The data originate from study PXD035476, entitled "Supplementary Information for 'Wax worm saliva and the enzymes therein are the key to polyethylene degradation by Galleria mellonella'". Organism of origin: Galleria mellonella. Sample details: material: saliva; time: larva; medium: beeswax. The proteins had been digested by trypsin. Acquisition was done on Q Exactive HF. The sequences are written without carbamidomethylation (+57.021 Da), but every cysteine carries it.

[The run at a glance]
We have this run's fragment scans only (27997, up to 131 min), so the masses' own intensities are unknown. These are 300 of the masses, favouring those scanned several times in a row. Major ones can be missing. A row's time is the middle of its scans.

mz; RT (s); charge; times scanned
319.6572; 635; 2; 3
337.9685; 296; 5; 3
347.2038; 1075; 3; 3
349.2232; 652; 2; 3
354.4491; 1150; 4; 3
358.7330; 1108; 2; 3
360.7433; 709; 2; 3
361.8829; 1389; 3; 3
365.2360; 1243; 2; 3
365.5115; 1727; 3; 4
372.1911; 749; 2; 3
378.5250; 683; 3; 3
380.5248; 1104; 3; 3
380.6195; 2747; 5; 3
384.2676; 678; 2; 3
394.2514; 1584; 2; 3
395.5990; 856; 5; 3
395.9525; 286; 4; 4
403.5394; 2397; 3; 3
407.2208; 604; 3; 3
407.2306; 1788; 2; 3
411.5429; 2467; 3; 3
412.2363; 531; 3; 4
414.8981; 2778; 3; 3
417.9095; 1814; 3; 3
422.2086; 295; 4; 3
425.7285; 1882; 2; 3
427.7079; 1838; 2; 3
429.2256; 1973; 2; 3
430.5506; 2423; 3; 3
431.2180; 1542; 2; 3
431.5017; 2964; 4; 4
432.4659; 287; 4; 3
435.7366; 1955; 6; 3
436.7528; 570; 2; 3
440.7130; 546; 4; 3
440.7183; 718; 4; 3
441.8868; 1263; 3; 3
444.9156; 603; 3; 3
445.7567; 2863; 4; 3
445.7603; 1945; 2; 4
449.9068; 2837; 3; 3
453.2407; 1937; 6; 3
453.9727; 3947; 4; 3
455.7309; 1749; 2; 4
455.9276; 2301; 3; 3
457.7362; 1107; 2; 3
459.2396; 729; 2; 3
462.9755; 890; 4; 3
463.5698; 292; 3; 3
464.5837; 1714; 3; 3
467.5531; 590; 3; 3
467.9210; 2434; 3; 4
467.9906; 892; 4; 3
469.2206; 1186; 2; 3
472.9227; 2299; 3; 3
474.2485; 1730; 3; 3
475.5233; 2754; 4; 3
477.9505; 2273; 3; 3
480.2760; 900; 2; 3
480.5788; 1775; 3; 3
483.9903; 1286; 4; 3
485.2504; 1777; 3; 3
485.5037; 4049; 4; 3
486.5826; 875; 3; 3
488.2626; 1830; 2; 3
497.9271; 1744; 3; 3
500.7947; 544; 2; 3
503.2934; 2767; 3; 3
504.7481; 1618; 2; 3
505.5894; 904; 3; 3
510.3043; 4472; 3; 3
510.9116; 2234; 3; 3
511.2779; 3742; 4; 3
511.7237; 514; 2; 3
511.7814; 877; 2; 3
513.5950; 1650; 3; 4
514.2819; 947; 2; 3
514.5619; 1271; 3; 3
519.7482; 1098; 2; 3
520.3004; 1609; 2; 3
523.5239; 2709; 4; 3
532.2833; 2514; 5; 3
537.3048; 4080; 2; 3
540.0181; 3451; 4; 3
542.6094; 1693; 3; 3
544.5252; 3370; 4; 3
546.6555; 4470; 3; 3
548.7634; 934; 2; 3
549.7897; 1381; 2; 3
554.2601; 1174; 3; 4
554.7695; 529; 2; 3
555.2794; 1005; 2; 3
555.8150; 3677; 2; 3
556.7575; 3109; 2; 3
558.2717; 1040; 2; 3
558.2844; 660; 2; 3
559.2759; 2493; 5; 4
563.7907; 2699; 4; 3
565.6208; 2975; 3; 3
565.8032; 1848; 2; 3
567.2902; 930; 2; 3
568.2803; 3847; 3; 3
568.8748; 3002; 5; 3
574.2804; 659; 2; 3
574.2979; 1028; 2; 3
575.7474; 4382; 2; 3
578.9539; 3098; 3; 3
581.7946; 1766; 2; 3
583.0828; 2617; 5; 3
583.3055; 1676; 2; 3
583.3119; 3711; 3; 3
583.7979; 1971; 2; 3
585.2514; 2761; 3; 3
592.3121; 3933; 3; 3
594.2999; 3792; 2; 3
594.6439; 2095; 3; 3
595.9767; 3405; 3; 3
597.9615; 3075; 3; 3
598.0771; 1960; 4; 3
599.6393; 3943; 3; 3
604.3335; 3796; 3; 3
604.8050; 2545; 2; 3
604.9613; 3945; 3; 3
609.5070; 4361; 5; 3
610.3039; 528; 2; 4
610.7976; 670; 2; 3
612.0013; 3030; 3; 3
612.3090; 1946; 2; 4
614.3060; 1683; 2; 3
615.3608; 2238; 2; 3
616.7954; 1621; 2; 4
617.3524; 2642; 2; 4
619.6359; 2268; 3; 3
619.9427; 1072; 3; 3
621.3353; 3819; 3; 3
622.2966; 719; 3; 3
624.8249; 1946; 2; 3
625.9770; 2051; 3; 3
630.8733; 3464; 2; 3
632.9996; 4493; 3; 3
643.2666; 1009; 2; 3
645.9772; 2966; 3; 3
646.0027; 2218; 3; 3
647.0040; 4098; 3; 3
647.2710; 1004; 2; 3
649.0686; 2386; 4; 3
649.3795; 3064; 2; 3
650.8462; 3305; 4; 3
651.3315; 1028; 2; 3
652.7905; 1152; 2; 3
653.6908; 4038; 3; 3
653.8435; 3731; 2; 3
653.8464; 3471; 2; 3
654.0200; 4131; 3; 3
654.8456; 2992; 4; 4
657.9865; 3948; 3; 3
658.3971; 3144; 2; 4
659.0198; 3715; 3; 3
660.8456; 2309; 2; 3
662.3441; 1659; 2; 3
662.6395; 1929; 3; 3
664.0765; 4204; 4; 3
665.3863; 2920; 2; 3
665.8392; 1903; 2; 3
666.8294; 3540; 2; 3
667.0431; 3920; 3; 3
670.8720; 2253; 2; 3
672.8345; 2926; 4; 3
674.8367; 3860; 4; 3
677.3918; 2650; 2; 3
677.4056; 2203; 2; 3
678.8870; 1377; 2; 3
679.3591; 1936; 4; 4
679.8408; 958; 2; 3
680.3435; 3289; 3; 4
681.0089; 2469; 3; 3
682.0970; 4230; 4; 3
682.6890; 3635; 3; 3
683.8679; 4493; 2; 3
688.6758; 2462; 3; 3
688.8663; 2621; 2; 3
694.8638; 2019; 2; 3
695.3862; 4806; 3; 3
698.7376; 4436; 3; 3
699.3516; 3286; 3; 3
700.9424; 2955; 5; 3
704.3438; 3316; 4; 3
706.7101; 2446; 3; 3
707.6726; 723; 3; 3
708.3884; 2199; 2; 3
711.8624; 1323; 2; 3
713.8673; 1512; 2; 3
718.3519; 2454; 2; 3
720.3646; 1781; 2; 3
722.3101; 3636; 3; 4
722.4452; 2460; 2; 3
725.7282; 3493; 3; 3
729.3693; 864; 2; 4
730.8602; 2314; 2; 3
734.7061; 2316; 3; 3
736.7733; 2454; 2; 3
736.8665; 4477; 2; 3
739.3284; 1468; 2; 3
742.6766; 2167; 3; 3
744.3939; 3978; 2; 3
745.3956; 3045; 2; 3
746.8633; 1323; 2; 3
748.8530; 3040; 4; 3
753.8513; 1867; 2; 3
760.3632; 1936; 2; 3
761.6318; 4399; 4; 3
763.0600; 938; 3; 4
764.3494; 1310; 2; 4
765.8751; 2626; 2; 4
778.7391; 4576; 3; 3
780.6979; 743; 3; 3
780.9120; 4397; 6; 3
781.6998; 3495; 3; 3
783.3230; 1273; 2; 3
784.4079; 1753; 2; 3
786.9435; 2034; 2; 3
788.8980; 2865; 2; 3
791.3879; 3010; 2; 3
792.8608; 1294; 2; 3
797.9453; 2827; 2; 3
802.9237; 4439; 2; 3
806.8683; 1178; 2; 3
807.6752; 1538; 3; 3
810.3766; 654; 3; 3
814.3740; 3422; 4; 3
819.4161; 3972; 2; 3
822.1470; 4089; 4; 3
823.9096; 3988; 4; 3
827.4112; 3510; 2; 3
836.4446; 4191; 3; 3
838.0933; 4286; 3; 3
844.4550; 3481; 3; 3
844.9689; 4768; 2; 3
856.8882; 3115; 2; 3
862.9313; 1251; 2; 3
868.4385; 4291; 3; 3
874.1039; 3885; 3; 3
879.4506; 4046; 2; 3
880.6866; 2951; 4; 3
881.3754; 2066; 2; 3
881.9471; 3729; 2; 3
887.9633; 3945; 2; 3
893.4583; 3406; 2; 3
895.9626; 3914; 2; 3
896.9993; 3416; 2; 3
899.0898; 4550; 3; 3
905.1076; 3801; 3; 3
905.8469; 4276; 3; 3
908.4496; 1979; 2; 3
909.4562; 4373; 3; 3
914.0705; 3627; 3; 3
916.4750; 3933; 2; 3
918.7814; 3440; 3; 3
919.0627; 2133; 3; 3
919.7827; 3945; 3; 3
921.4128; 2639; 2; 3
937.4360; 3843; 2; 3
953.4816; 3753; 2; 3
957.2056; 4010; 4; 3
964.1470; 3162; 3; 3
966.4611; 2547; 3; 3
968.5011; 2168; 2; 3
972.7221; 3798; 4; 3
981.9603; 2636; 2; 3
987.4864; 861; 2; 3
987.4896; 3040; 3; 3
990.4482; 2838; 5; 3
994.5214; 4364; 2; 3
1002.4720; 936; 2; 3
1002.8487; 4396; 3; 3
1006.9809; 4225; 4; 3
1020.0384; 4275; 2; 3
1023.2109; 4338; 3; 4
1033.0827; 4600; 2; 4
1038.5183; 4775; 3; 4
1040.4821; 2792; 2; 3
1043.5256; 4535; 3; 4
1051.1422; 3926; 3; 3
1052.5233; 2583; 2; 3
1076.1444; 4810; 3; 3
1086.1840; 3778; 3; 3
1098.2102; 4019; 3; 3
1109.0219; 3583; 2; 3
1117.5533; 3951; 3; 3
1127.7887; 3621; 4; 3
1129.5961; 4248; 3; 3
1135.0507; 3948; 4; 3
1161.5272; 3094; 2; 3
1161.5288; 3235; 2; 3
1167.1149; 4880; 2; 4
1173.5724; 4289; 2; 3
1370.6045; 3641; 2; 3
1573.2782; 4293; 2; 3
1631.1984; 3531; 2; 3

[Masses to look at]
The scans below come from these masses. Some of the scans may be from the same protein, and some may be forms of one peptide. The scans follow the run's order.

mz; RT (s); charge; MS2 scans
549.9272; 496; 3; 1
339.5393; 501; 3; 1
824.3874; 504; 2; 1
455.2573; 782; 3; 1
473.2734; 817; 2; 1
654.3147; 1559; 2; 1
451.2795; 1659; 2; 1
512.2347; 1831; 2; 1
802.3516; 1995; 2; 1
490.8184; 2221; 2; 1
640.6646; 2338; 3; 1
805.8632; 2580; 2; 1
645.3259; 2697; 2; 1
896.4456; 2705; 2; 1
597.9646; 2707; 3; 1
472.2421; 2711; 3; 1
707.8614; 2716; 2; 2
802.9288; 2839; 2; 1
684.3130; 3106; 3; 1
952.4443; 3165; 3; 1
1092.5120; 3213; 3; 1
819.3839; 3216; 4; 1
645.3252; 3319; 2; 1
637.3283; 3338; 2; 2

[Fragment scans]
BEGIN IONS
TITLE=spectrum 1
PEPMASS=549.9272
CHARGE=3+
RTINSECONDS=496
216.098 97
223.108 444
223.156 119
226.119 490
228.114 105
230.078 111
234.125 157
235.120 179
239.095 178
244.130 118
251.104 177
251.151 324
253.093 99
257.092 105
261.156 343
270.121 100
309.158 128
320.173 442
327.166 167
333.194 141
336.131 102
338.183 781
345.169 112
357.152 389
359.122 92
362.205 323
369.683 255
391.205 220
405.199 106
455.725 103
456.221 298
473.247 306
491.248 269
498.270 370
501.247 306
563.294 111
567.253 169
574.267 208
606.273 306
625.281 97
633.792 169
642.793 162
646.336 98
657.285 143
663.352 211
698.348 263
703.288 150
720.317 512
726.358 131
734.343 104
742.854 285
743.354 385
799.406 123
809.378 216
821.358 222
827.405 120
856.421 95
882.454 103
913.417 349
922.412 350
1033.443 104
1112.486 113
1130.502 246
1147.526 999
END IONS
Ranked matches:
1) YSIHPQTTNDETNK (99%)
Protein: Digestive cysteine proteinase 2-like (LOC113517518, A0A6J1WR81)
Assigned peaks:
216.098	internal TN
223.108	a2
223.156	internal IH-CO
226.119	internal PQ
230.078	internal ND
235.120	internal HP
244.130	y2-NH3
251.104	b2
251.151	internal IH
261.156	y2
309.158	internal PQT-H2O
320.173	internal SIH-H2O
327.166	internal PQT
338.183	internal SIH
359.122	internal NDE
362.205	y3
405.199	b7-H2O^2+
455.725	b8-H2O^2+
456.221	b8-NH3^2+
491.248	y4
501.247	b4
574.267	y10^2+
606.273	y5
633.792	y11-H2O^2+
642.793	y11^2+
657.285	internal PQTTND
703.288	y6-NH3
720.317	y6
726.358	b6
734.343	y13-NH3^2+
742.854	y13^2+
743.354	y13^2+ 13C
799.406	a7
821.358	y7
827.405	b7
922.412	y8
1033.443	y9-NH3
1130.502	y10-NH3
1147.526	y10

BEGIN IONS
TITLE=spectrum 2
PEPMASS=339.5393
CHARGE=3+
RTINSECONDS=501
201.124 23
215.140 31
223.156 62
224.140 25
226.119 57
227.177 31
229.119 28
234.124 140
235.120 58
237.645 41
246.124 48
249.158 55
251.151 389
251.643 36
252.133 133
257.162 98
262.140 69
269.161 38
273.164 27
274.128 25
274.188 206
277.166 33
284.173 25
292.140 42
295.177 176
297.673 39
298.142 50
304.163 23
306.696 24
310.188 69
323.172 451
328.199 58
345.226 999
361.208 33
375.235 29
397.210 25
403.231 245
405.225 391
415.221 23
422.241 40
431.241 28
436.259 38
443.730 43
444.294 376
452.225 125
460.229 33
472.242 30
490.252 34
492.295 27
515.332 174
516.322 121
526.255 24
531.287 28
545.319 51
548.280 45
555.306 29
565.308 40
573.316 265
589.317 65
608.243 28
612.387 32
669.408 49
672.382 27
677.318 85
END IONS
Ranked matches:
1) IHPGPAVAVR (99%)
Protein: Serine proteinase stubble-like isoform X1 (LOC113515016, A0A6J1WRM7)
Assigned peaks:
223.156	a2
226.119	internal GPA
235.120	internal HP
251.151	b2
251.643	b5^2+
252.133	internal PGP
257.162	y2-NH3
274.188	y2
292.140	internal HPG
306.696	y6^2+
323.172	internal PGPA
328.199	y3-NH3
345.226	y3
405.225	b4
422.241	internal PGPAV
444.294	y4
515.332	y5
545.319	a6
555.306	b6-H2O
573.316	b6
612.387	y6
669.408	y7
672.382	b7

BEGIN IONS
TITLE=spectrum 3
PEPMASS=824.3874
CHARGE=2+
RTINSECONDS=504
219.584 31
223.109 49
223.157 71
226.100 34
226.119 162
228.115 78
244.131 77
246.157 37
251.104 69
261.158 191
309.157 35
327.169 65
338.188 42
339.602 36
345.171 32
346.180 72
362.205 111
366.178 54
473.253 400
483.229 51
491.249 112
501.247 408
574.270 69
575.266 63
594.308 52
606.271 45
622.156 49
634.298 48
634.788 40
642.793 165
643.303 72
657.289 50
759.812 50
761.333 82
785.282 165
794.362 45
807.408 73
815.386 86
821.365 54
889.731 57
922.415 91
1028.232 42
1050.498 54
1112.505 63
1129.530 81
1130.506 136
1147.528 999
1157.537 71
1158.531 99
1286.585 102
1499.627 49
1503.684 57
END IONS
The same neutral mass as scan 1, at another charge and at about the same time. Shared peaks include scan 1's y3, y4, y5, y7, y8, y10, y10^2+ and y11^2+.
Ranked matches:
1) YSIHPQTTNDETNK (99%)
Protein: Digestive cysteine proteinase 2-like (LOC113517518, A0A6J1WR81)
Assigned peaks:
223.109	a2
226.119	internal PQ
244.131	y2-NH3
251.104	b2
261.158	y2
309.157	internal PQT-H2O
327.169	internal PQT
346.180	b3-H2O
362.205	y3
473.253	a4
483.229	b4-H2O
491.249	y4
501.247	b4
574.270	y10^2+
606.271	y5
634.788	b11-H2O^2+
642.793	y11^2+
657.289	internal PQTTND
815.386	prec-H2O^2+
821.365	y7
922.415	y8
1129.530	y10-H2O
1130.506	y10-NH3
1147.528	y10
1157.537	b10
1158.531	b10 13C
1286.585	b11

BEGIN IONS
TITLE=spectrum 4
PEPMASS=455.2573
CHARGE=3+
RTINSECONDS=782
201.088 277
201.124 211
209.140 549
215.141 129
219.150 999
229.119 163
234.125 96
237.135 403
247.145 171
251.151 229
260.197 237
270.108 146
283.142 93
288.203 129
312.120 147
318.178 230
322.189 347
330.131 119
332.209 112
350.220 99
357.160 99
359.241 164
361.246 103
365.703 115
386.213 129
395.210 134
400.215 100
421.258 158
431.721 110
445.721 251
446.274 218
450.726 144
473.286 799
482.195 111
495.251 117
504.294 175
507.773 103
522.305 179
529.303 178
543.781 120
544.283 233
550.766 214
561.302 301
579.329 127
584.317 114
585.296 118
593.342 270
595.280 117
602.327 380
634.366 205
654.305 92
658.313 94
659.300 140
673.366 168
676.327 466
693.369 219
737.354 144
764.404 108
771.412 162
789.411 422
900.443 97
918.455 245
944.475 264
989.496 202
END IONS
Ranked matches:
1) HVITAAHCITLK (99%)
Protein: Serine proteinase stubble-like isoform X1 (LOC113515016, A0A6J1WRM7)
Assigned peaks:
209.140	a2
237.135	b2
260.197	y2
332.209	b3-H2O
350.220	b3
361.246	y3
365.703	b7^2+
386.213	y6^2+
445.721	b8^2+
504.294	b5-H2O
507.773	y9^2+
522.305	b5
543.781	b10-H2O^2+
593.342	b6
634.366	y5
771.412	y6

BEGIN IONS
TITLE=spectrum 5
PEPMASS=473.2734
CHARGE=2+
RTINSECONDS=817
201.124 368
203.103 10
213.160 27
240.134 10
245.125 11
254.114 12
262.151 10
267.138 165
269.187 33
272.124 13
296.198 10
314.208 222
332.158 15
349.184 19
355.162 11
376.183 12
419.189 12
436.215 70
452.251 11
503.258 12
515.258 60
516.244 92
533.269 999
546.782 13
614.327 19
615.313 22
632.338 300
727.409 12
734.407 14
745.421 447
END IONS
Ranked matches:
1) SIIVPSSSR (99%)
Protein: Digestive cysteine proteinase 2-like (LOC113517518, A0A6J1WR81)
Assigned peaks:
201.124	b2
213.160	internal IV
245.125	y2-NH3
254.114	internal PSS-H2O
262.151	y2
267.138	y5^2+
272.124	internal PSS
296.198	b3-H2O
314.208	b3
332.158	y3-NH3
349.184	y3
419.189	y4-NH3
436.215	y4
515.258	y5-H2O
516.244	y5-NH3
533.269	y5
614.327	y6-H2O
615.313	y6-NH3
632.338	y6
727.409	y7-H2O
745.421	y7

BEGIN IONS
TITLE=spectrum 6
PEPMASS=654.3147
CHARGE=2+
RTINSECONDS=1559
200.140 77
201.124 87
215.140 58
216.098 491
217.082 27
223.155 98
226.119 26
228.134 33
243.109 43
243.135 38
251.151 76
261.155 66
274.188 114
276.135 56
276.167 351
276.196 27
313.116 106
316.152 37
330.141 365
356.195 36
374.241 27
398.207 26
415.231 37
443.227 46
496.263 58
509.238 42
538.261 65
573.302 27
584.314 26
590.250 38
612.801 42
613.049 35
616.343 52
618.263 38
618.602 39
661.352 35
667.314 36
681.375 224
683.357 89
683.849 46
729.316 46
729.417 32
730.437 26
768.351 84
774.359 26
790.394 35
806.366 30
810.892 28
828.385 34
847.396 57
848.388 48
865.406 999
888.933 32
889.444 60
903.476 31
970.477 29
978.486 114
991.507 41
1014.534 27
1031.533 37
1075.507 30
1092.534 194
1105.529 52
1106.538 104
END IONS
Ranked matches:
1) SQNLPTEFDTR (99%)
Protein: Digestive cysteine proteinase 2-like (LOC113517518, A0A6J1WR81)
Assigned peaks:
200.140	internal NL-CO
216.098	b2
217.082	internal DT
228.134	internal NL
243.109	internal QN
276.167	y2
313.116	b3-NH3
330.141	b3
356.195	internal QNL
415.231	a4
443.227	b4
538.261	y4
590.250	internal PTEFD
768.351	y6
847.396	y7-H2O
848.388	y7-NH3
865.406	y7
978.486	y8
1075.507	y9-NH3
1092.534	y9

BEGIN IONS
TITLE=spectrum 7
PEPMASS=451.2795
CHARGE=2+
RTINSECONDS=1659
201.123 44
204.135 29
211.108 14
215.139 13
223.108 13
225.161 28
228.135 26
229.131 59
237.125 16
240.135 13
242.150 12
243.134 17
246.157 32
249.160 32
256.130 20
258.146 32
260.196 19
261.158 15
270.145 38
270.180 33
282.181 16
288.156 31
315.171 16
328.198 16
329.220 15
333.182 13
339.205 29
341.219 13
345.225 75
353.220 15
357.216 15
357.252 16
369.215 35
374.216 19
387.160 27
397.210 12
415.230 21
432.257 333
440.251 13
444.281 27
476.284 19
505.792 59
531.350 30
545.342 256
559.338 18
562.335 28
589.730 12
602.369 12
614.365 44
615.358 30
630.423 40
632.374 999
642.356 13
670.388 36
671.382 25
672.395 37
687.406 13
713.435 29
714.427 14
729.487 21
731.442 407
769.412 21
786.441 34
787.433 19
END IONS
Ranked matches:
1) GLVSLSVAR (99%)
Protein: Serine proteinase stubble-like isoform X1 (LOC113515016, A0A6J1WRM7)
Assigned peaks:
201.123	internal SL
229.131	y2-NH3
240.135	internal SVA-H2O
246.157	y2
258.146	internal SVA
270.145	internal SLS-H2O
270.180	b3
288.156	internal SLS
328.198	y3-NH3
329.220	a4
339.205	b4-H2O
345.225	y3
357.216	b4
415.230	y4-NH3
432.257	y4
545.342	y5
614.365	y6-H2O
632.374	y6
713.435	y7-H2O
731.442	y7

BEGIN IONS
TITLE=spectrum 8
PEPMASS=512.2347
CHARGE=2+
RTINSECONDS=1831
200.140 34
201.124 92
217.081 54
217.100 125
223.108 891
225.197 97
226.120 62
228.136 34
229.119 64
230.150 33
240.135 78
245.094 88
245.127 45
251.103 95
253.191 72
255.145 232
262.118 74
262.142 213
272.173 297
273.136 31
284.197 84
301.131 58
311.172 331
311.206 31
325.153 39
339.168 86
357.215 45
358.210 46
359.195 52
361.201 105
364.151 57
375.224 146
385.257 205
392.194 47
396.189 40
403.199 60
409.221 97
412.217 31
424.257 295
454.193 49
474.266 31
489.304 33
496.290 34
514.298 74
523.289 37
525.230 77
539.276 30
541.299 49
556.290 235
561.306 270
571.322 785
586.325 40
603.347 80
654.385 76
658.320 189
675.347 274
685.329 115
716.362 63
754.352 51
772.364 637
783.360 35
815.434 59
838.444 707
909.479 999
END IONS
Ranked matches:
1) SYSEFFSR isolated at M+1 (98%)
Protein: Serine proteinase stubble-like isoform X1 (LOC113515016, A0A6J1WRM7)
Assigned peaks:
223.108	a2
245.127	y2-NH3
251.103	b2
364.151	internal SEF
392.194	y3-NH3
409.221	y3
556.290	y4
685.329	y5
754.352	y6-H2O
772.364	y6

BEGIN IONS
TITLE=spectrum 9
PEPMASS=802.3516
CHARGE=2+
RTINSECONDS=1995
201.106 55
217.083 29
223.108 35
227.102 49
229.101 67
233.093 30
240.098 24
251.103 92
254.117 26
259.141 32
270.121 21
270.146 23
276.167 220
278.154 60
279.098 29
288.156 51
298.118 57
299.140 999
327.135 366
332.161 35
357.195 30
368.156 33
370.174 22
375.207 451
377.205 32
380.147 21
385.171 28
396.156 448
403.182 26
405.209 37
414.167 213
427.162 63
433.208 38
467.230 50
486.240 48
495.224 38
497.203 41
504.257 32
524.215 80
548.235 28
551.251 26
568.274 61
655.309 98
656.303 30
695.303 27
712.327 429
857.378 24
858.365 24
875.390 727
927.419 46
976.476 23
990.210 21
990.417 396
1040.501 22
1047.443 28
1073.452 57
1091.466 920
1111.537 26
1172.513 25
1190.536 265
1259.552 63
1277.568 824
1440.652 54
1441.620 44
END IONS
Ranked matches:
1) YYSVTDYGSYETR (99%)
Protein: Digestive cysteine proteinase 2-like (LOC113517518, A0A6J1WR81)
Assigned peaks:
217.083	internal TD
223.108	internal YS-CO
233.093	internal YS-H2O
251.103	internal YS
259.141	y2-NH3
270.146	internal SVT-H2O
276.167	y2
279.098	internal DY
288.156	internal SVT
299.140	a2
327.135	b2
380.147	internal TDY
396.156	b3-H2O
403.182	internal SVTD
405.209	y3
414.167	b3
495.224	b4-H2O
551.251	y4-NH3
568.274	y4
655.309	y5
695.303	y6-NH3
712.327	y6
857.378	y7-H2O
858.365	y7-NH3
875.390	y7
990.417	y8
1073.452	y9-H2O
1091.466	y9
1190.536	y10
1259.552	y11-H2O
1277.568	y11

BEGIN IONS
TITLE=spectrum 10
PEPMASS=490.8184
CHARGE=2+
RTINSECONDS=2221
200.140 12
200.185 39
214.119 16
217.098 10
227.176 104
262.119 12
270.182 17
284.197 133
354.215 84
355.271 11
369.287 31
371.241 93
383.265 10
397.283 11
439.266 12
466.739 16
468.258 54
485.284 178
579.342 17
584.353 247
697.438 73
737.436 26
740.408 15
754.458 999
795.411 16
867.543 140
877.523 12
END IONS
Ranked matches:
1) LLGLVNPVR (99%)
Protein: Digestive cysteine proteinase 2-like (LOC113517518, A0A6J1WR81)
Assigned peaks:
214.119	internal VN
227.176	b2
270.182	internal GLV
284.197	b3
354.215	y3-NH3
369.287	a4
371.241	y3
383.265	internal LGLV
397.283	b4
468.258	y4-NH3
485.284	y4
584.353	y5
697.438	y6
737.436	y7-NH3
754.458	y7
867.543	y8

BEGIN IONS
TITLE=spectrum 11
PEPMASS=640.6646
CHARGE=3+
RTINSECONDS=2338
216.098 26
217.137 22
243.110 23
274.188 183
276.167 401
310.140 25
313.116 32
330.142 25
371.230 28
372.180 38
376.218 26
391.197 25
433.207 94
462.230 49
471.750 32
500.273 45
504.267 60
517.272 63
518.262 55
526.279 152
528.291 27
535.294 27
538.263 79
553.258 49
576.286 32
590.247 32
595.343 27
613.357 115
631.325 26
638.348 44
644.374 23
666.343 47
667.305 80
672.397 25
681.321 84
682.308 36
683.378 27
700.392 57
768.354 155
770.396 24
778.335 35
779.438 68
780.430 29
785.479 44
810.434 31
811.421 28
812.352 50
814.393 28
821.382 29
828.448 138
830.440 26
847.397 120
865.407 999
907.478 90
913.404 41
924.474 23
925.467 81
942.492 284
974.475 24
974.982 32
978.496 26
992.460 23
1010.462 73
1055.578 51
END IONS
Against scan 6, the neutral mass is about 612.36 Da heavier. Recurring here: that scan's y2, y4, y6, y7 and y8. Shifted by that mass: that scan's b2 to 828.448 (b7 here), b3 to 942.492 (b8 here), b4 to 1055.578 (b9 here).
Ranked matches:
1) KLEELSQNLPTEFDTR (99%)
Protein: Digestive cysteine proteinase 2-like (LOC113517518, A0A6J1WR81)
Assigned peaks:
216.098	internal SQ
243.110	internal QN
276.167	y2
330.142	internal SQN
371.230	b3
372.180	internal LEE
391.197	y3
433.207	y7^2+
471.750	b8^2+
500.273	b4
528.291	b9^2+
538.263	y4
590.247	internal PTEFD
595.343	b5-H2O
613.357	b5
667.305	y5
672.397	a6
700.392	b6
768.354	y6
810.434	b7-H2O
811.421	b7-NH3
814.393	b14-NH3^2+
828.448	b7
847.397	y7-H2O
865.407	y7
924.474	b8-H2O
925.467	b8-NH3
942.492	b8
978.496	y8
1055.578	b9

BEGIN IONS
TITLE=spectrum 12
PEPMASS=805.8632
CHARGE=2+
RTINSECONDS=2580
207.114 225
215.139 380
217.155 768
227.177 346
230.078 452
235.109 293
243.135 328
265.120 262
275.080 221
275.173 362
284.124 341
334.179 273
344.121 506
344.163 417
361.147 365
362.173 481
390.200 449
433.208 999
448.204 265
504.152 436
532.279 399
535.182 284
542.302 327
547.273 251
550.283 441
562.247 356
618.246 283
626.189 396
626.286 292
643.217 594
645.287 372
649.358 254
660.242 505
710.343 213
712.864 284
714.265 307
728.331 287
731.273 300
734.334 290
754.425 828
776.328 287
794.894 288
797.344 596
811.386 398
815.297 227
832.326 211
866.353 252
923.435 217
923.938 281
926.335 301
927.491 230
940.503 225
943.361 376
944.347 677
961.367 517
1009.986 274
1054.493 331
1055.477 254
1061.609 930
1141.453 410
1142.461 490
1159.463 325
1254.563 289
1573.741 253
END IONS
Ranked matches:
1) DNNCGVATEPTYAVV isolated at M+1 (99%)
Protein: Digestive cysteine proteinase 2-like (LOC113517518, A0A6J1WR81)
Assigned peaks:
217.155	y2
230.078	b2
334.179	internal YAV
344.121	b3
344.163	internal PTY-H2O
362.173	internal PTY
433.208	internal PTYA
504.152	b4
532.279	internal PTYAV
643.217	b6-NH3
649.358	y6
660.242	b6
731.273	b7
815.297	b8-NH3
832.326	b8
943.361	b9-H2O
944.347	b9-NH3
961.367	b9
1141.453	b11-H2O
1142.461	b11-H2O 13C
1159.463	b11

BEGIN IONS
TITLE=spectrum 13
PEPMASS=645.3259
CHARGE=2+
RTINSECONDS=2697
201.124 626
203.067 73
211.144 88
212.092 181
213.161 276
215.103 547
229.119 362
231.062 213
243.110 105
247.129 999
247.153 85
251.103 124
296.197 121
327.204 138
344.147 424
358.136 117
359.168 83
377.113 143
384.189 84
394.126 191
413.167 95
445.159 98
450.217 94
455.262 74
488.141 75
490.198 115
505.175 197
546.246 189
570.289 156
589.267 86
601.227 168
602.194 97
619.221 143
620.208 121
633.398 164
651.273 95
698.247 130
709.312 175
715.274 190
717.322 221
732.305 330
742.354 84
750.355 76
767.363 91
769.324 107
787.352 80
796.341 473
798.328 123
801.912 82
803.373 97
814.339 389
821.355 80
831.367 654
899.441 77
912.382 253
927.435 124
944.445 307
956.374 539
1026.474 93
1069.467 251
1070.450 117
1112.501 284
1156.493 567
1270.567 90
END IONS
Ranked matches:
1) VINQDM[Oxidation]NLVDL (99%)
Protein: Basic juvenile hormone-suppressible protein 2-like (LOC113516016, A0A6J1WMG8)
Assigned peaks:
213.161	b2
229.119	y2-H2O
247.129	y2
327.204	b3
358.136	internal NQD
377.113	internal DM[Oxidation]N
455.262	b4
490.198	internal DM[Oxidation]NL
505.175	internal NQDM[Oxidation]
570.289	b5
717.322	b6
803.373	a7
814.339	b7-NH3
831.367	b7
927.435	b8-NH3
944.445	b8

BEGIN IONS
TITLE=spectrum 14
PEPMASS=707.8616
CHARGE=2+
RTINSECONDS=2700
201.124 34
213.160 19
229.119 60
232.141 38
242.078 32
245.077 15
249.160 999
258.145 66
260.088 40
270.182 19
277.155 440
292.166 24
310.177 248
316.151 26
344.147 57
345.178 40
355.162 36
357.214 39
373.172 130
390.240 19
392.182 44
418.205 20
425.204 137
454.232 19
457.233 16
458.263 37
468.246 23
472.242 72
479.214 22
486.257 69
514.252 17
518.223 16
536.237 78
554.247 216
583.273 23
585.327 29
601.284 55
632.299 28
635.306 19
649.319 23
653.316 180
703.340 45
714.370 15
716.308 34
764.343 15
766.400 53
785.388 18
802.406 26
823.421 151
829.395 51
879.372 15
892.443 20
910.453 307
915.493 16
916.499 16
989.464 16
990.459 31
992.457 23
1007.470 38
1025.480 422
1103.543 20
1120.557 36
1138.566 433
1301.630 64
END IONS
Ranked matches:
1) LYLDSGLVEDYK (99%)
Protein: Digestive cysteine proteinase 2-like (LOC113517518, A0A6J1WR81)
Assigned peaks:
201.124	internal LD-CO
213.160	internal LV
229.119	internal LD
242.078	internal DSG-H2O
245.077	internal ED
249.160	a2
258.145	internal SGL
260.088	internal DSG
270.182	internal GLV
277.155	b2
292.166	y2-H2O
310.177	y2
316.151	internal LDS
344.147	internal VED
357.214	internal SGLV
373.172	internal LDSG
390.240	b3
392.182	internal YLD
425.204	y3
457.233	internal LVED
479.214	internal YLDS
536.237	y4-H2O
554.247	y4
635.306	y5-H2O
649.319	b6
653.316	y5
766.400	y6
823.421	y7
892.443	y8-H2O
910.453	y8
1007.470	y9-H2O
1025.480	y9
1120.557	y10-H2O
1138.566	y10
1301.630	y11

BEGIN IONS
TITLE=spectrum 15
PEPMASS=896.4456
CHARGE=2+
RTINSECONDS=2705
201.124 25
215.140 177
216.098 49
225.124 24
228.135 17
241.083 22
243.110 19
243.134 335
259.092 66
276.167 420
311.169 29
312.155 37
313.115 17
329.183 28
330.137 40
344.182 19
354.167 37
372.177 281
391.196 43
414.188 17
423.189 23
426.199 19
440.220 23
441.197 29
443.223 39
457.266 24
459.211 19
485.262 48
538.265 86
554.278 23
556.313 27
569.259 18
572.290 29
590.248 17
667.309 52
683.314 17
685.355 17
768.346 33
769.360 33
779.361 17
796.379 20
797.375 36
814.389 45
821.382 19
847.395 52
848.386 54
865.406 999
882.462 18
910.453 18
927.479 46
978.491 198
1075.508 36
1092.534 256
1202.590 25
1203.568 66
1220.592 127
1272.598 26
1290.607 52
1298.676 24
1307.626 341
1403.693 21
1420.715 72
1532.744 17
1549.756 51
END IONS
Compared with scan 11, the neutral mass is about 128.10 Da lighter. Recurring here: scan 11's y2, y3, y4, y5, y7 and y8. Shifted by that mass: scan 11's b3 to 243.134 (b2 here), b4 to 372.177 (b3 here), b5 to 485.262 (b4 here), b6 to 572.290 (b5 here), b8 to 814.389 (b7 here).
Ranked matches:
1) LEELSQNLPTEFDTR (99%)
Protein: Digestive cysteine proteinase 2-like (LOC113517518, A0A6J1WR81)
Assigned peaks:
201.124	internal LS
215.140	a2
216.098	internal SQ
225.124	b2-H2O
228.135	internal NL
241.083	internal EE-H2O
243.110	internal QN
243.134	b2
259.092	internal EE
276.167	y2
329.183	internal LSQ
344.182	a3
354.167	b3-H2O
372.177	b3
391.196	y3
443.223	internal LSQN
457.266	a4
459.211	internal EELS
485.262	b4
538.265	y4
554.278	b5-H2O
572.290	b5
590.248	internal PTEFD
667.309	y5
796.379	b7-H2O
797.375	b7-NH3
814.389	b7
847.395	y7-H2O
848.386	y7-NH3
865.406	y7
910.453	b8-NH3
927.479	b8
978.491	y8
1075.508	y9-NH3
1092.534	y9
1202.590	y10-H2O
1203.568	y10-NH3
1220.592	y10
1290.607	y11-NH3
1307.626	y11
1403.693	y12-NH3
1420.715	y12
1549.756	y13

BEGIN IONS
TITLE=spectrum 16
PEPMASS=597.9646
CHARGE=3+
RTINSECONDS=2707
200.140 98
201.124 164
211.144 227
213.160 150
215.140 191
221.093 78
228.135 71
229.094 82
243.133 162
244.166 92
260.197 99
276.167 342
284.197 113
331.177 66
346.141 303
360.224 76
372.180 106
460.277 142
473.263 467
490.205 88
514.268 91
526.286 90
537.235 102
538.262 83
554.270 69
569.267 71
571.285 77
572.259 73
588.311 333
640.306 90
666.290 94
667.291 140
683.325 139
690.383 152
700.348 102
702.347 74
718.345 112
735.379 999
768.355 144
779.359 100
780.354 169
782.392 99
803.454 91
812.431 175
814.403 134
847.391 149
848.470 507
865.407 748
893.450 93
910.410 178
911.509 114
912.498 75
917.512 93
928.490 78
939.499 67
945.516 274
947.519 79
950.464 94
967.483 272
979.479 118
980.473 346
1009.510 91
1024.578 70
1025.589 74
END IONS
The same neutral mass as scan 15, at another charge and at about the same time. Recurring here: that scan's b2, b3, b7, y2, y4 and y7.
Ranked matches:
1) LEELSQNLPTEFDTR (99%)
Protein: Digestive cysteine proteinase 2-like (LOC113517518, A0A6J1WR81)
Assigned peaks:
215.140	a2
243.133	b2
276.167	y2
372.180	b3
538.262	y4
667.291	y5
683.325	b6-NH3
700.348	b6
702.347	y12-NH3^2+
768.355	y6
814.403	b7
847.391	y7-H2O
865.407	y7

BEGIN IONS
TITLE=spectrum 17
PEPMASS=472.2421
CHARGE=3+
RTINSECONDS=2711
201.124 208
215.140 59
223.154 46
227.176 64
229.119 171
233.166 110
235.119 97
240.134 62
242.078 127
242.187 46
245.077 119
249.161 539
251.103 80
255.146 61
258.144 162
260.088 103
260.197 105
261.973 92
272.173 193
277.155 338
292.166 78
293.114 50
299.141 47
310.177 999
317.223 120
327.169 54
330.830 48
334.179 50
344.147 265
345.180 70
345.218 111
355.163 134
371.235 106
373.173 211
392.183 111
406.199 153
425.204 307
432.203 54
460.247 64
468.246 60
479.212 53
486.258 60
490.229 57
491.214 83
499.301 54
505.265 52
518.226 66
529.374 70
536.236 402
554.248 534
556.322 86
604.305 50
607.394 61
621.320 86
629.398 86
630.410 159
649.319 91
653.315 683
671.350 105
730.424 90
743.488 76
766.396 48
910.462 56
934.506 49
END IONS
Same neutral mass as scan 14, in a different charge state and at about the same time. Shared peaks include scan 14's b2, b6, y2, y3, y4, y5 and y6.
Ranked matches:
1) LYLDSGLVEDYK (99%)
Protein: Digestive cysteine proteinase 2-like (LOC113517518, A0A6J1WR81)
Assigned peaks:
201.124	internal LD-CO
229.119	internal LD
240.134	internal SGL-H2O
242.078	internal DSG-H2O
245.077	internal ED
249.161	a2
258.144	internal SGL
260.088	internal DSG
277.155	b2
292.166	y2-H2O
310.177	y2
344.147	internal VED
373.173	internal LDSG
392.183	internal YLD
425.204	y3
479.212	internal YLDS
505.265	b4
536.236	y4-H2O
554.248	y4
649.319	b6
653.315	y5
766.396	y6

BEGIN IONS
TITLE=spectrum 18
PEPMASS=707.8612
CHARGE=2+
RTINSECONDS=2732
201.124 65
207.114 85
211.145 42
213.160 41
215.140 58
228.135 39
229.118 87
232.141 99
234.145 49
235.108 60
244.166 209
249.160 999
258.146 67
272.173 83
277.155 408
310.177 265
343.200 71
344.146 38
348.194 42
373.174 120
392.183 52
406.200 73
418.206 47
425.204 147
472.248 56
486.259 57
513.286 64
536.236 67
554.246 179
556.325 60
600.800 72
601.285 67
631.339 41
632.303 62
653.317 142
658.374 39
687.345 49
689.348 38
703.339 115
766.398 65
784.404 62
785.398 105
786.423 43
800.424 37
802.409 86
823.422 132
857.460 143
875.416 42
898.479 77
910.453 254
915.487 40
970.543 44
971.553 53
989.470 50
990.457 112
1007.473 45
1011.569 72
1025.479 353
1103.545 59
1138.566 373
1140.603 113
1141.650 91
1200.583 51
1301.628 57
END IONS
Same precursor as scan 14. Recurring here: that scan's y4, y5, y6, y7, y8, y9, y10 and y11.
Ranked matches:
1) LYLDSGLVEDYK (99%)
Protein: Digestive cysteine proteinase 2-like (LOC113517518, A0A6J1WR81)
Assigned peaks:
201.124	internal LD-CO
213.160	internal LV
229.118	internal LD
249.160	a2
258.146	internal SGL
277.155	b2
310.177	y2
344.146	internal VED
373.174	internal LDSG
392.183	internal YLD
425.204	y3
536.236	y4-H2O
554.246	y4
653.317	y5
766.398	y6
823.422	y7
910.453	y8
1007.473	y9-H2O
1025.479	y9
1138.566	y10
1301.628	y11

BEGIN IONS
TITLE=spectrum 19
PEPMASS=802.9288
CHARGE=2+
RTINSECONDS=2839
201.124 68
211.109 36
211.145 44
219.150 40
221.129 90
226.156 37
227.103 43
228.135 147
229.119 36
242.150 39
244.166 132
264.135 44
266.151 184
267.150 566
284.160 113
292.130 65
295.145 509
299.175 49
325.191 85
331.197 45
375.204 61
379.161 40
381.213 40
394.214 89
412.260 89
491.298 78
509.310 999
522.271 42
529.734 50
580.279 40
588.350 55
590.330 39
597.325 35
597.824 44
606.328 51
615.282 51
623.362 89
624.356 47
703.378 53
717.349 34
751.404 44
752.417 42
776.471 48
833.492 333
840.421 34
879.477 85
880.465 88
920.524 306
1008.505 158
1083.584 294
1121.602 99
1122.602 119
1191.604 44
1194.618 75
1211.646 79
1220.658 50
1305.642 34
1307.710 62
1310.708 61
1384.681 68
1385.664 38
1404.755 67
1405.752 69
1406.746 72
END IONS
Ranked matches:
1) FFVQYSPLNPPAPK (99%)
Protein: Serine proteinase stubble-like isoform X1 (LOC113515016, A0A6J1WRM7)
Assigned peaks:
211.145	internal PL
226.156	y2-H2O
228.135	internal VQ
244.166	y2
264.135	internal QY-CO
266.151	internal PPA
267.150	a2
292.130	internal QY
295.145	b2
325.191	internal PLN
375.204	internal FVQ
379.161	internal QYS
394.214	b3
412.260	y4
509.310	y5
522.271	b4
590.330	internal PLNPPA
597.325	y11-H2O^2+
597.824	y11-H2O^2+ 13C
606.328	y11^2+
623.362	y6
833.492	y8
920.524	y9
1083.584	y10
1194.618	y11-NH3
1211.646	y11
1310.708	y12

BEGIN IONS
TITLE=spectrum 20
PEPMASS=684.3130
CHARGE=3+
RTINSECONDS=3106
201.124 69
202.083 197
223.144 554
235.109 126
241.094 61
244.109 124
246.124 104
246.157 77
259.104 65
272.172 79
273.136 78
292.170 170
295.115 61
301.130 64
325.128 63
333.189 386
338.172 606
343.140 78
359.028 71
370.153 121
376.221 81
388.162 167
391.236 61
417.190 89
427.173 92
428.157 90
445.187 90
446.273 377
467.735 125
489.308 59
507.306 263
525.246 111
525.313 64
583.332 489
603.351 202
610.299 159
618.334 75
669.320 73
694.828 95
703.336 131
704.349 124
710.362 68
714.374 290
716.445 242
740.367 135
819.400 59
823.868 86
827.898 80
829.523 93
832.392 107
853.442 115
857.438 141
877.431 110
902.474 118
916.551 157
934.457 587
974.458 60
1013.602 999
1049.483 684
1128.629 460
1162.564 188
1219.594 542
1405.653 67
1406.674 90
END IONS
Ranked matches:
1) NSWGSNWGIDGYMHISAR (99%)
Protein: Digestive cysteine proteinase 2-like (LOC113517518, A0A6J1WR81)
Assigned peaks:
201.124	internal IS
202.083	b2
241.094	internal GSN-H2O
244.109	internal WG
246.157	y2
259.104	internal GSN
273.136	internal NW-CO
292.170	y5^2+
301.130	internal NW
333.189	y3
370.153	b3-H2O
388.162	b3
417.190	a4
427.173	b4-H2O
428.157	b4-NH3
445.187	b4
446.273	y4
467.735	y8^2+
525.246	y9^2+
583.332	y5
610.299	y11^2+
694.828	y12-NH3^2+
703.336	y12^2+
714.374	y6
823.868	y15-NH3^2+
832.392	y15^2+
877.431	y7
934.457	y8
1049.483	y9
1162.564	y10
1219.594	y11

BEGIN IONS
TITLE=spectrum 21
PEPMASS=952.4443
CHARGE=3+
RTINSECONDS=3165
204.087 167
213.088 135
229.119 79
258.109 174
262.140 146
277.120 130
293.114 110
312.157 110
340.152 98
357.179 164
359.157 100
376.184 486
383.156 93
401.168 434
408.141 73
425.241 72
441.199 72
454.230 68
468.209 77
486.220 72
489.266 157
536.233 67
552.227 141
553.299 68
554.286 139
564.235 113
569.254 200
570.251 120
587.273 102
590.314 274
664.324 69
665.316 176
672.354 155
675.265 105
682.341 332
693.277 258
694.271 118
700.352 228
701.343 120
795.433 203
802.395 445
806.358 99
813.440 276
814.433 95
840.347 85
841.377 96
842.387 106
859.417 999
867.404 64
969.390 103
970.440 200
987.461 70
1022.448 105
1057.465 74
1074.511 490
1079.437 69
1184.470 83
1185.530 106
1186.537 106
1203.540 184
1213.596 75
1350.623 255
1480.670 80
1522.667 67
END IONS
Ranked matches:
1) QEVETILPSTDYEFESQGPDTINDK (99%)
Protein: Digestive cysteine proteinase 2-like (LOC113517518, A0A6J1WR81)
Assigned peaks:
213.088	internal PD
229.119	internal EV
258.109	b2
262.140	y2
277.120	internal EF
293.114	internal YE
340.152	b3-NH3
357.179	b3
359.157	y3-NH3
376.184	y3
401.168	internal PSTD
408.141	internal DYE
468.209	b4-H2O
486.220	b4
489.266	y4
564.235	internal PSTDY
569.254	b5-H2O
587.273	b5
590.314	y5
672.354	a6
682.341	b6-H2O
693.277	internal PSTDYE
700.352	b6
795.433	b7-H2O
802.395	y7
813.440	b7
842.387	y8-NH3
859.417	y8
970.440	y9-NH3
987.461	y9
1057.465	y10-NH3
1074.511	y10
1186.537	y11-NH3
1203.540	y11
1213.596	b11
1350.623	y12

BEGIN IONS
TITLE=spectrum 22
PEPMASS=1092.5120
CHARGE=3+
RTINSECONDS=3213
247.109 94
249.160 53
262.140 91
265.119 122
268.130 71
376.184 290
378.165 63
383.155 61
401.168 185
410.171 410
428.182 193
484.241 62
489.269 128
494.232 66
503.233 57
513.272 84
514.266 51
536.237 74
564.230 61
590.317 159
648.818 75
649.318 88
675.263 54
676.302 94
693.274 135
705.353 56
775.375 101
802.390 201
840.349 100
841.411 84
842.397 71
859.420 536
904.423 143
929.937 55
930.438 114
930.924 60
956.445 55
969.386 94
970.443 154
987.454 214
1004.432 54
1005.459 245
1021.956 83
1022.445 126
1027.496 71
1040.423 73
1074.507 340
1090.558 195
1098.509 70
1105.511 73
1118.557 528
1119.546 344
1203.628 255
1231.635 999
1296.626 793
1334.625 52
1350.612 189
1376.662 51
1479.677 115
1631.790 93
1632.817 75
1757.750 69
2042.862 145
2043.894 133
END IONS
Ranked matches:
1) FDRQEVETILPSTDYEFESQGPDTINDK isolated at M+2 (99%)
Protein: Digestive cysteine proteinase 2-like (LOC113517518, A0A6J1WR81)
Assigned peaks:
262.140	y2
376.184	y3
401.168	internal PSTD
489.269	y4
494.232	y9^2+
503.233	b8^2+
564.230	internal PSTDY
590.317	y5
676.302	b5
693.274	internal PSTDYE
705.353	y6
775.375	b6
802.390	y7
841.411	y8-H2O
842.397	y8-NH3
859.420	y8
904.423	b7
970.443	y9-NH3
987.454	b8-H2O
1005.459	b8
1021.956	y18^2+
1074.507	y10
1090.558	a9
1118.557	b9
1231.635	b10
1350.612	y12
1479.677	y13
1631.790	b14
1757.750	y15
2042.862	y18

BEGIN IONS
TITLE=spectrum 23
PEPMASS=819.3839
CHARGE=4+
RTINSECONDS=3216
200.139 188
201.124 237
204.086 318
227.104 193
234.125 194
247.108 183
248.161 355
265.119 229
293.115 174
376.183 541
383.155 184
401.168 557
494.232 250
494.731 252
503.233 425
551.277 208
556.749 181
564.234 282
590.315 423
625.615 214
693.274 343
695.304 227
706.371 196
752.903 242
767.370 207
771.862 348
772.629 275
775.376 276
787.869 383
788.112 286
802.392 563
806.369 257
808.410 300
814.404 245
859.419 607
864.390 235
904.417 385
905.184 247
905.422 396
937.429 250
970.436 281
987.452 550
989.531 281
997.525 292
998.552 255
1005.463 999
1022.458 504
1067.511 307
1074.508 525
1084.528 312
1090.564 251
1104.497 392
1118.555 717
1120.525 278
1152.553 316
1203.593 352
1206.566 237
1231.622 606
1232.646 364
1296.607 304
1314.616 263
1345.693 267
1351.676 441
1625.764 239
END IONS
Ranked matches:
1) FDRQEVETILPSTDYEFESQGPDTINDK isolated at M+1 (90%)
Protein: Digestive cysteine proteinase 2-like (LOC113517518, A0A6J1WR81)
Assigned peaks:
376.183	y3
401.168	internal PSTD
494.731	b8-NH3^2+
503.233	b8^2+
564.234	internal PSTDY
590.315	y5
693.274	internal PSTDYE
775.376	b6
802.392	y7
859.419	y8
904.417	b7
905.422	b7 13C
970.436	y9-NH3
987.452	b8-H2O
1005.463	b8
1074.508	y10
1118.555	b9
1231.622	b10

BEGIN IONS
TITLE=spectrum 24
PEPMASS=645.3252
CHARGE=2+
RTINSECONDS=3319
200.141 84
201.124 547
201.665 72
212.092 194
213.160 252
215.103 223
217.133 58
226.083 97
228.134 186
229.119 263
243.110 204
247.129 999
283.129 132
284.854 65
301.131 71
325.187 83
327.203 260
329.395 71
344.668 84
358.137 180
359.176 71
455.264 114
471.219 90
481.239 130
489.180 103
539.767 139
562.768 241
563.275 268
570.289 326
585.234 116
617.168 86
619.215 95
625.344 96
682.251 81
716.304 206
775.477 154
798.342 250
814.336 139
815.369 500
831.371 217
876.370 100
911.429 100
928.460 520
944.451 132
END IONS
The same precursor as scan 13, but 10 min later. Recurring here: that scan's b2, b3, b4, b5, b7, b8 and y2.
Ranked matches:
1) VINQDM[Oxidation]NLVDL (99%)
Protein: Basic juvenile hormone-suppressible protein 2-like (LOC113516016, A0A6J1WMG8)
Assigned peaks:
213.160	b2
229.119	y2-H2O
247.129	y2
327.203	b3
358.137	internal NQD
455.264	b4
471.219	internal INQD
570.289	b5
814.336	b7-NH3
831.371	b7
944.451	b8

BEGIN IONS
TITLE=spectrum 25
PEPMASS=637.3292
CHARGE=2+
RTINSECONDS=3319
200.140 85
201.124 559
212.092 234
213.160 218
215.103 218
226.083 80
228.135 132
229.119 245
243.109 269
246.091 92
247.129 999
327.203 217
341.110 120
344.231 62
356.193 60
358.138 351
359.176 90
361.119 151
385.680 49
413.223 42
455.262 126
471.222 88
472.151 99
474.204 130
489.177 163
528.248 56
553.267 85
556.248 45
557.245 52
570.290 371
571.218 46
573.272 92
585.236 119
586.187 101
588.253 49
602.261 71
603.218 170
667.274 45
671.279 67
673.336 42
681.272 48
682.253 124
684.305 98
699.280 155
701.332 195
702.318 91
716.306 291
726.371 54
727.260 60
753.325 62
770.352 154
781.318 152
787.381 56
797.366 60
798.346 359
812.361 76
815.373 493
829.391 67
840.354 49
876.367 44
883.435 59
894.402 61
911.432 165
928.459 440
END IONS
Relative to scan 24, this peptide measures about 15.99 Da lighter. The peaks in common include scan 24's b2, b3, b4, b5 and y2. Shifted by that mass: scan 24's b7 to 815.373, b8 to 928.459.
Ranked matches:
1) VINQDMNLVDL (99%)
Protein: Basic juvenile hormone-suppressible protein 2-like (LOC113516016, A0A6J1WMG8)
Assigned peaks:
200.140	internal IN-CO
213.160	b2
215.103	internal VD
228.135	internal IN
229.119	y2-H2O
243.109	internal NQ
246.091	internal MN
247.129	y2
327.203	b3
356.193	internal INQ
358.138	internal NQD
359.176	internal MNL
361.119	internal DMN
455.262	b4
471.222	internal INQD
474.204	internal DMNL
489.177	internal NQDM
553.267	b5-NH3
570.290	b5
673.336	a6
684.305	b6-NH3
701.332	b6
787.381	a7
797.366	b7-H2O
798.346	b7-NH3
815.373	b7
911.432	b8-NH3
928.459	b8

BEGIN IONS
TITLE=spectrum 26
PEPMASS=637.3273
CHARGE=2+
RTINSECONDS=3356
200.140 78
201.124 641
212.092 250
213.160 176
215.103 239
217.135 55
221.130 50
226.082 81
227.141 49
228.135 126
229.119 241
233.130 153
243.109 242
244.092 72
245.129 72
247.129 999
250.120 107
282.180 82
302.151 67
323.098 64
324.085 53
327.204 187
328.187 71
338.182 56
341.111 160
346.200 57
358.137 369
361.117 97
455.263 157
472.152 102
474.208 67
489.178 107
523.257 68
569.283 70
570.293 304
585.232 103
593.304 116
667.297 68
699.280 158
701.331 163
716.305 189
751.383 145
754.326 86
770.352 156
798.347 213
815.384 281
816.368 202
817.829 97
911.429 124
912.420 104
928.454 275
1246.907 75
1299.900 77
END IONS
Same precursor as scan 25. Shared peaks include scan 25's b2, b3, b4, b5, b6, b7, b8 and y2.
Ranked matches:
1) VINQDMNLVDL (99%)
Protein: Basic juvenile hormone-suppressible protein 2-like (LOC113516016, A0A6J1WMG8)
Assigned peaks:
213.160	b2
229.119	y2-H2O
247.129	y2
327.204	b3
328.187	y3-H2O
346.200	y3
358.137	internal NQD
361.117	internal DMN
455.263	b4
489.178	internal NQDM
570.293	b5
701.331	b6
798.347	b7-NH3
815.384	b7
911.429	b8-NH3
928.454	b8

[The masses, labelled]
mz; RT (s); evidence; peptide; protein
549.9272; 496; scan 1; YSIHPQTTNDETNK; Digestive cysteine proteinase 2-like (A0A6J1WR81)
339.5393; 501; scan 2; IHPGPAVAVR; Serine proteinase stubble-like isoform X1 (A0A6J1WRM7)
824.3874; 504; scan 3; YSIHPQTTNDETNK; Digestive cysteine proteinase 2-like (A0A6J1WR81)
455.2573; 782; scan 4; HVITAAHCITLK; Serine proteinase stubble-like isoform X1 (A0A6J1WRM7)
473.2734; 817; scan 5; SIIVPSSSR; Digestive cysteine proteinase 2-like (A0A6J1WR81)
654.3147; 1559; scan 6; SQNLPTEFDTR; Digestive cysteine proteinase 2-like (A0A6J1WR81)
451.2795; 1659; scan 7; GLVSLSVAR; Serine proteinase stubble-like isoform X1 (A0A6J1WRM7)
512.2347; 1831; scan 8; SYSEFFSR isolated at M+1; Serine proteinase stubble-like isoform X1 (A0A6J1WRM7)
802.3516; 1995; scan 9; YYSVTDYGSYETR; Digestive cysteine proteinase 2-like (A0A6J1WR81)
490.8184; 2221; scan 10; LLGLVNPVR; Digestive cysteine proteinase 2-like (A0A6J1WR81)
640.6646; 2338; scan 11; KLEELSQNLPTEFDTR; Digestive cysteine proteinase 2-like (A0A6J1WR81)
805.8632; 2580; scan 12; DNNCGVATEPTYAVV isolated at M+1; Digestive cysteine proteinase 2-like (A0A6J1WR81)
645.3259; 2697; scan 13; VINQDM[Oxidation]NLVDL; Basic juvenile hormone-suppressible protein 2-like (A0A6J1WMG8)
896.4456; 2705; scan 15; LEELSQNLPTEFDTR; Digestive cysteine proteinase 2-like (A0A6J1WR81)
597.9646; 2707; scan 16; LEELSQNLPTEFDTR; Digestive cysteine proteinase 2-like (A0A6J1WR81)
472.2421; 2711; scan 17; LYLDSGLVEDYK; Digestive cysteine proteinase 2-like (A0A6J1WR81)
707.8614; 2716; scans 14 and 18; LYLDSGLVEDYK; Digestive cysteine proteinase 2-like (A0A6J1WR81)
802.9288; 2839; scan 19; FFVQYSPLNPPAPK; Serine proteinase stubble-like isoform X1 (A0A6J1WRM7)
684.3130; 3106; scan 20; NSWGSNWGIDGYMHISAR; Digestive cysteine proteinase 2-like (A0A6J1WR81)
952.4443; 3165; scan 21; QEVETILPSTDYEFESQGPDTINDK; Digestive cysteine proteinase 2-like (A0A6J1WR81)
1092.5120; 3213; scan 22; FDRQEVETILPSTDYEFESQGPDTINDK isolated at M+2; Digestive cysteine proteinase 2-like (A0A6J1WR81)
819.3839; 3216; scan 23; FDRQEVETILPSTDYEFESQGPDTINDK isolated at M+1; Digestive cysteine proteinase 2-like (A0A6J1WR81)
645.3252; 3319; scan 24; VINQDM[Oxidation]NLVDL; Basic juvenile hormone-suppressible protein 2-like (A0A6J1WMG8)
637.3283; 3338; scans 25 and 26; VINQDMNLVDL; Basic juvenile hormone-suppressible protein 2-like (A0A6J1WMG8)

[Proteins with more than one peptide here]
- Scans 1, 3, 5, 6, 9, 10, 11, 12, 14, 15, 16, 17, 18, 20, 21, 22 and 23: 12 peptides of Digestive cysteine proteinase 2-like (LOC113517518, A0A6J1WR81). These scans cover residues 51-62, 81-89, 96-109, 120-147, 152-164, 331-355 and 522-554 of its 554 residues.
- Scans 2, 4, 7, 8 and 19: 5 peptides of Serine proteinase stubble-like isoform X1 (LOC113515016, A0A6J1WRM7). These scans cover residues 97-120, 381-392, 511-518 and 567-575 of its 606 residues.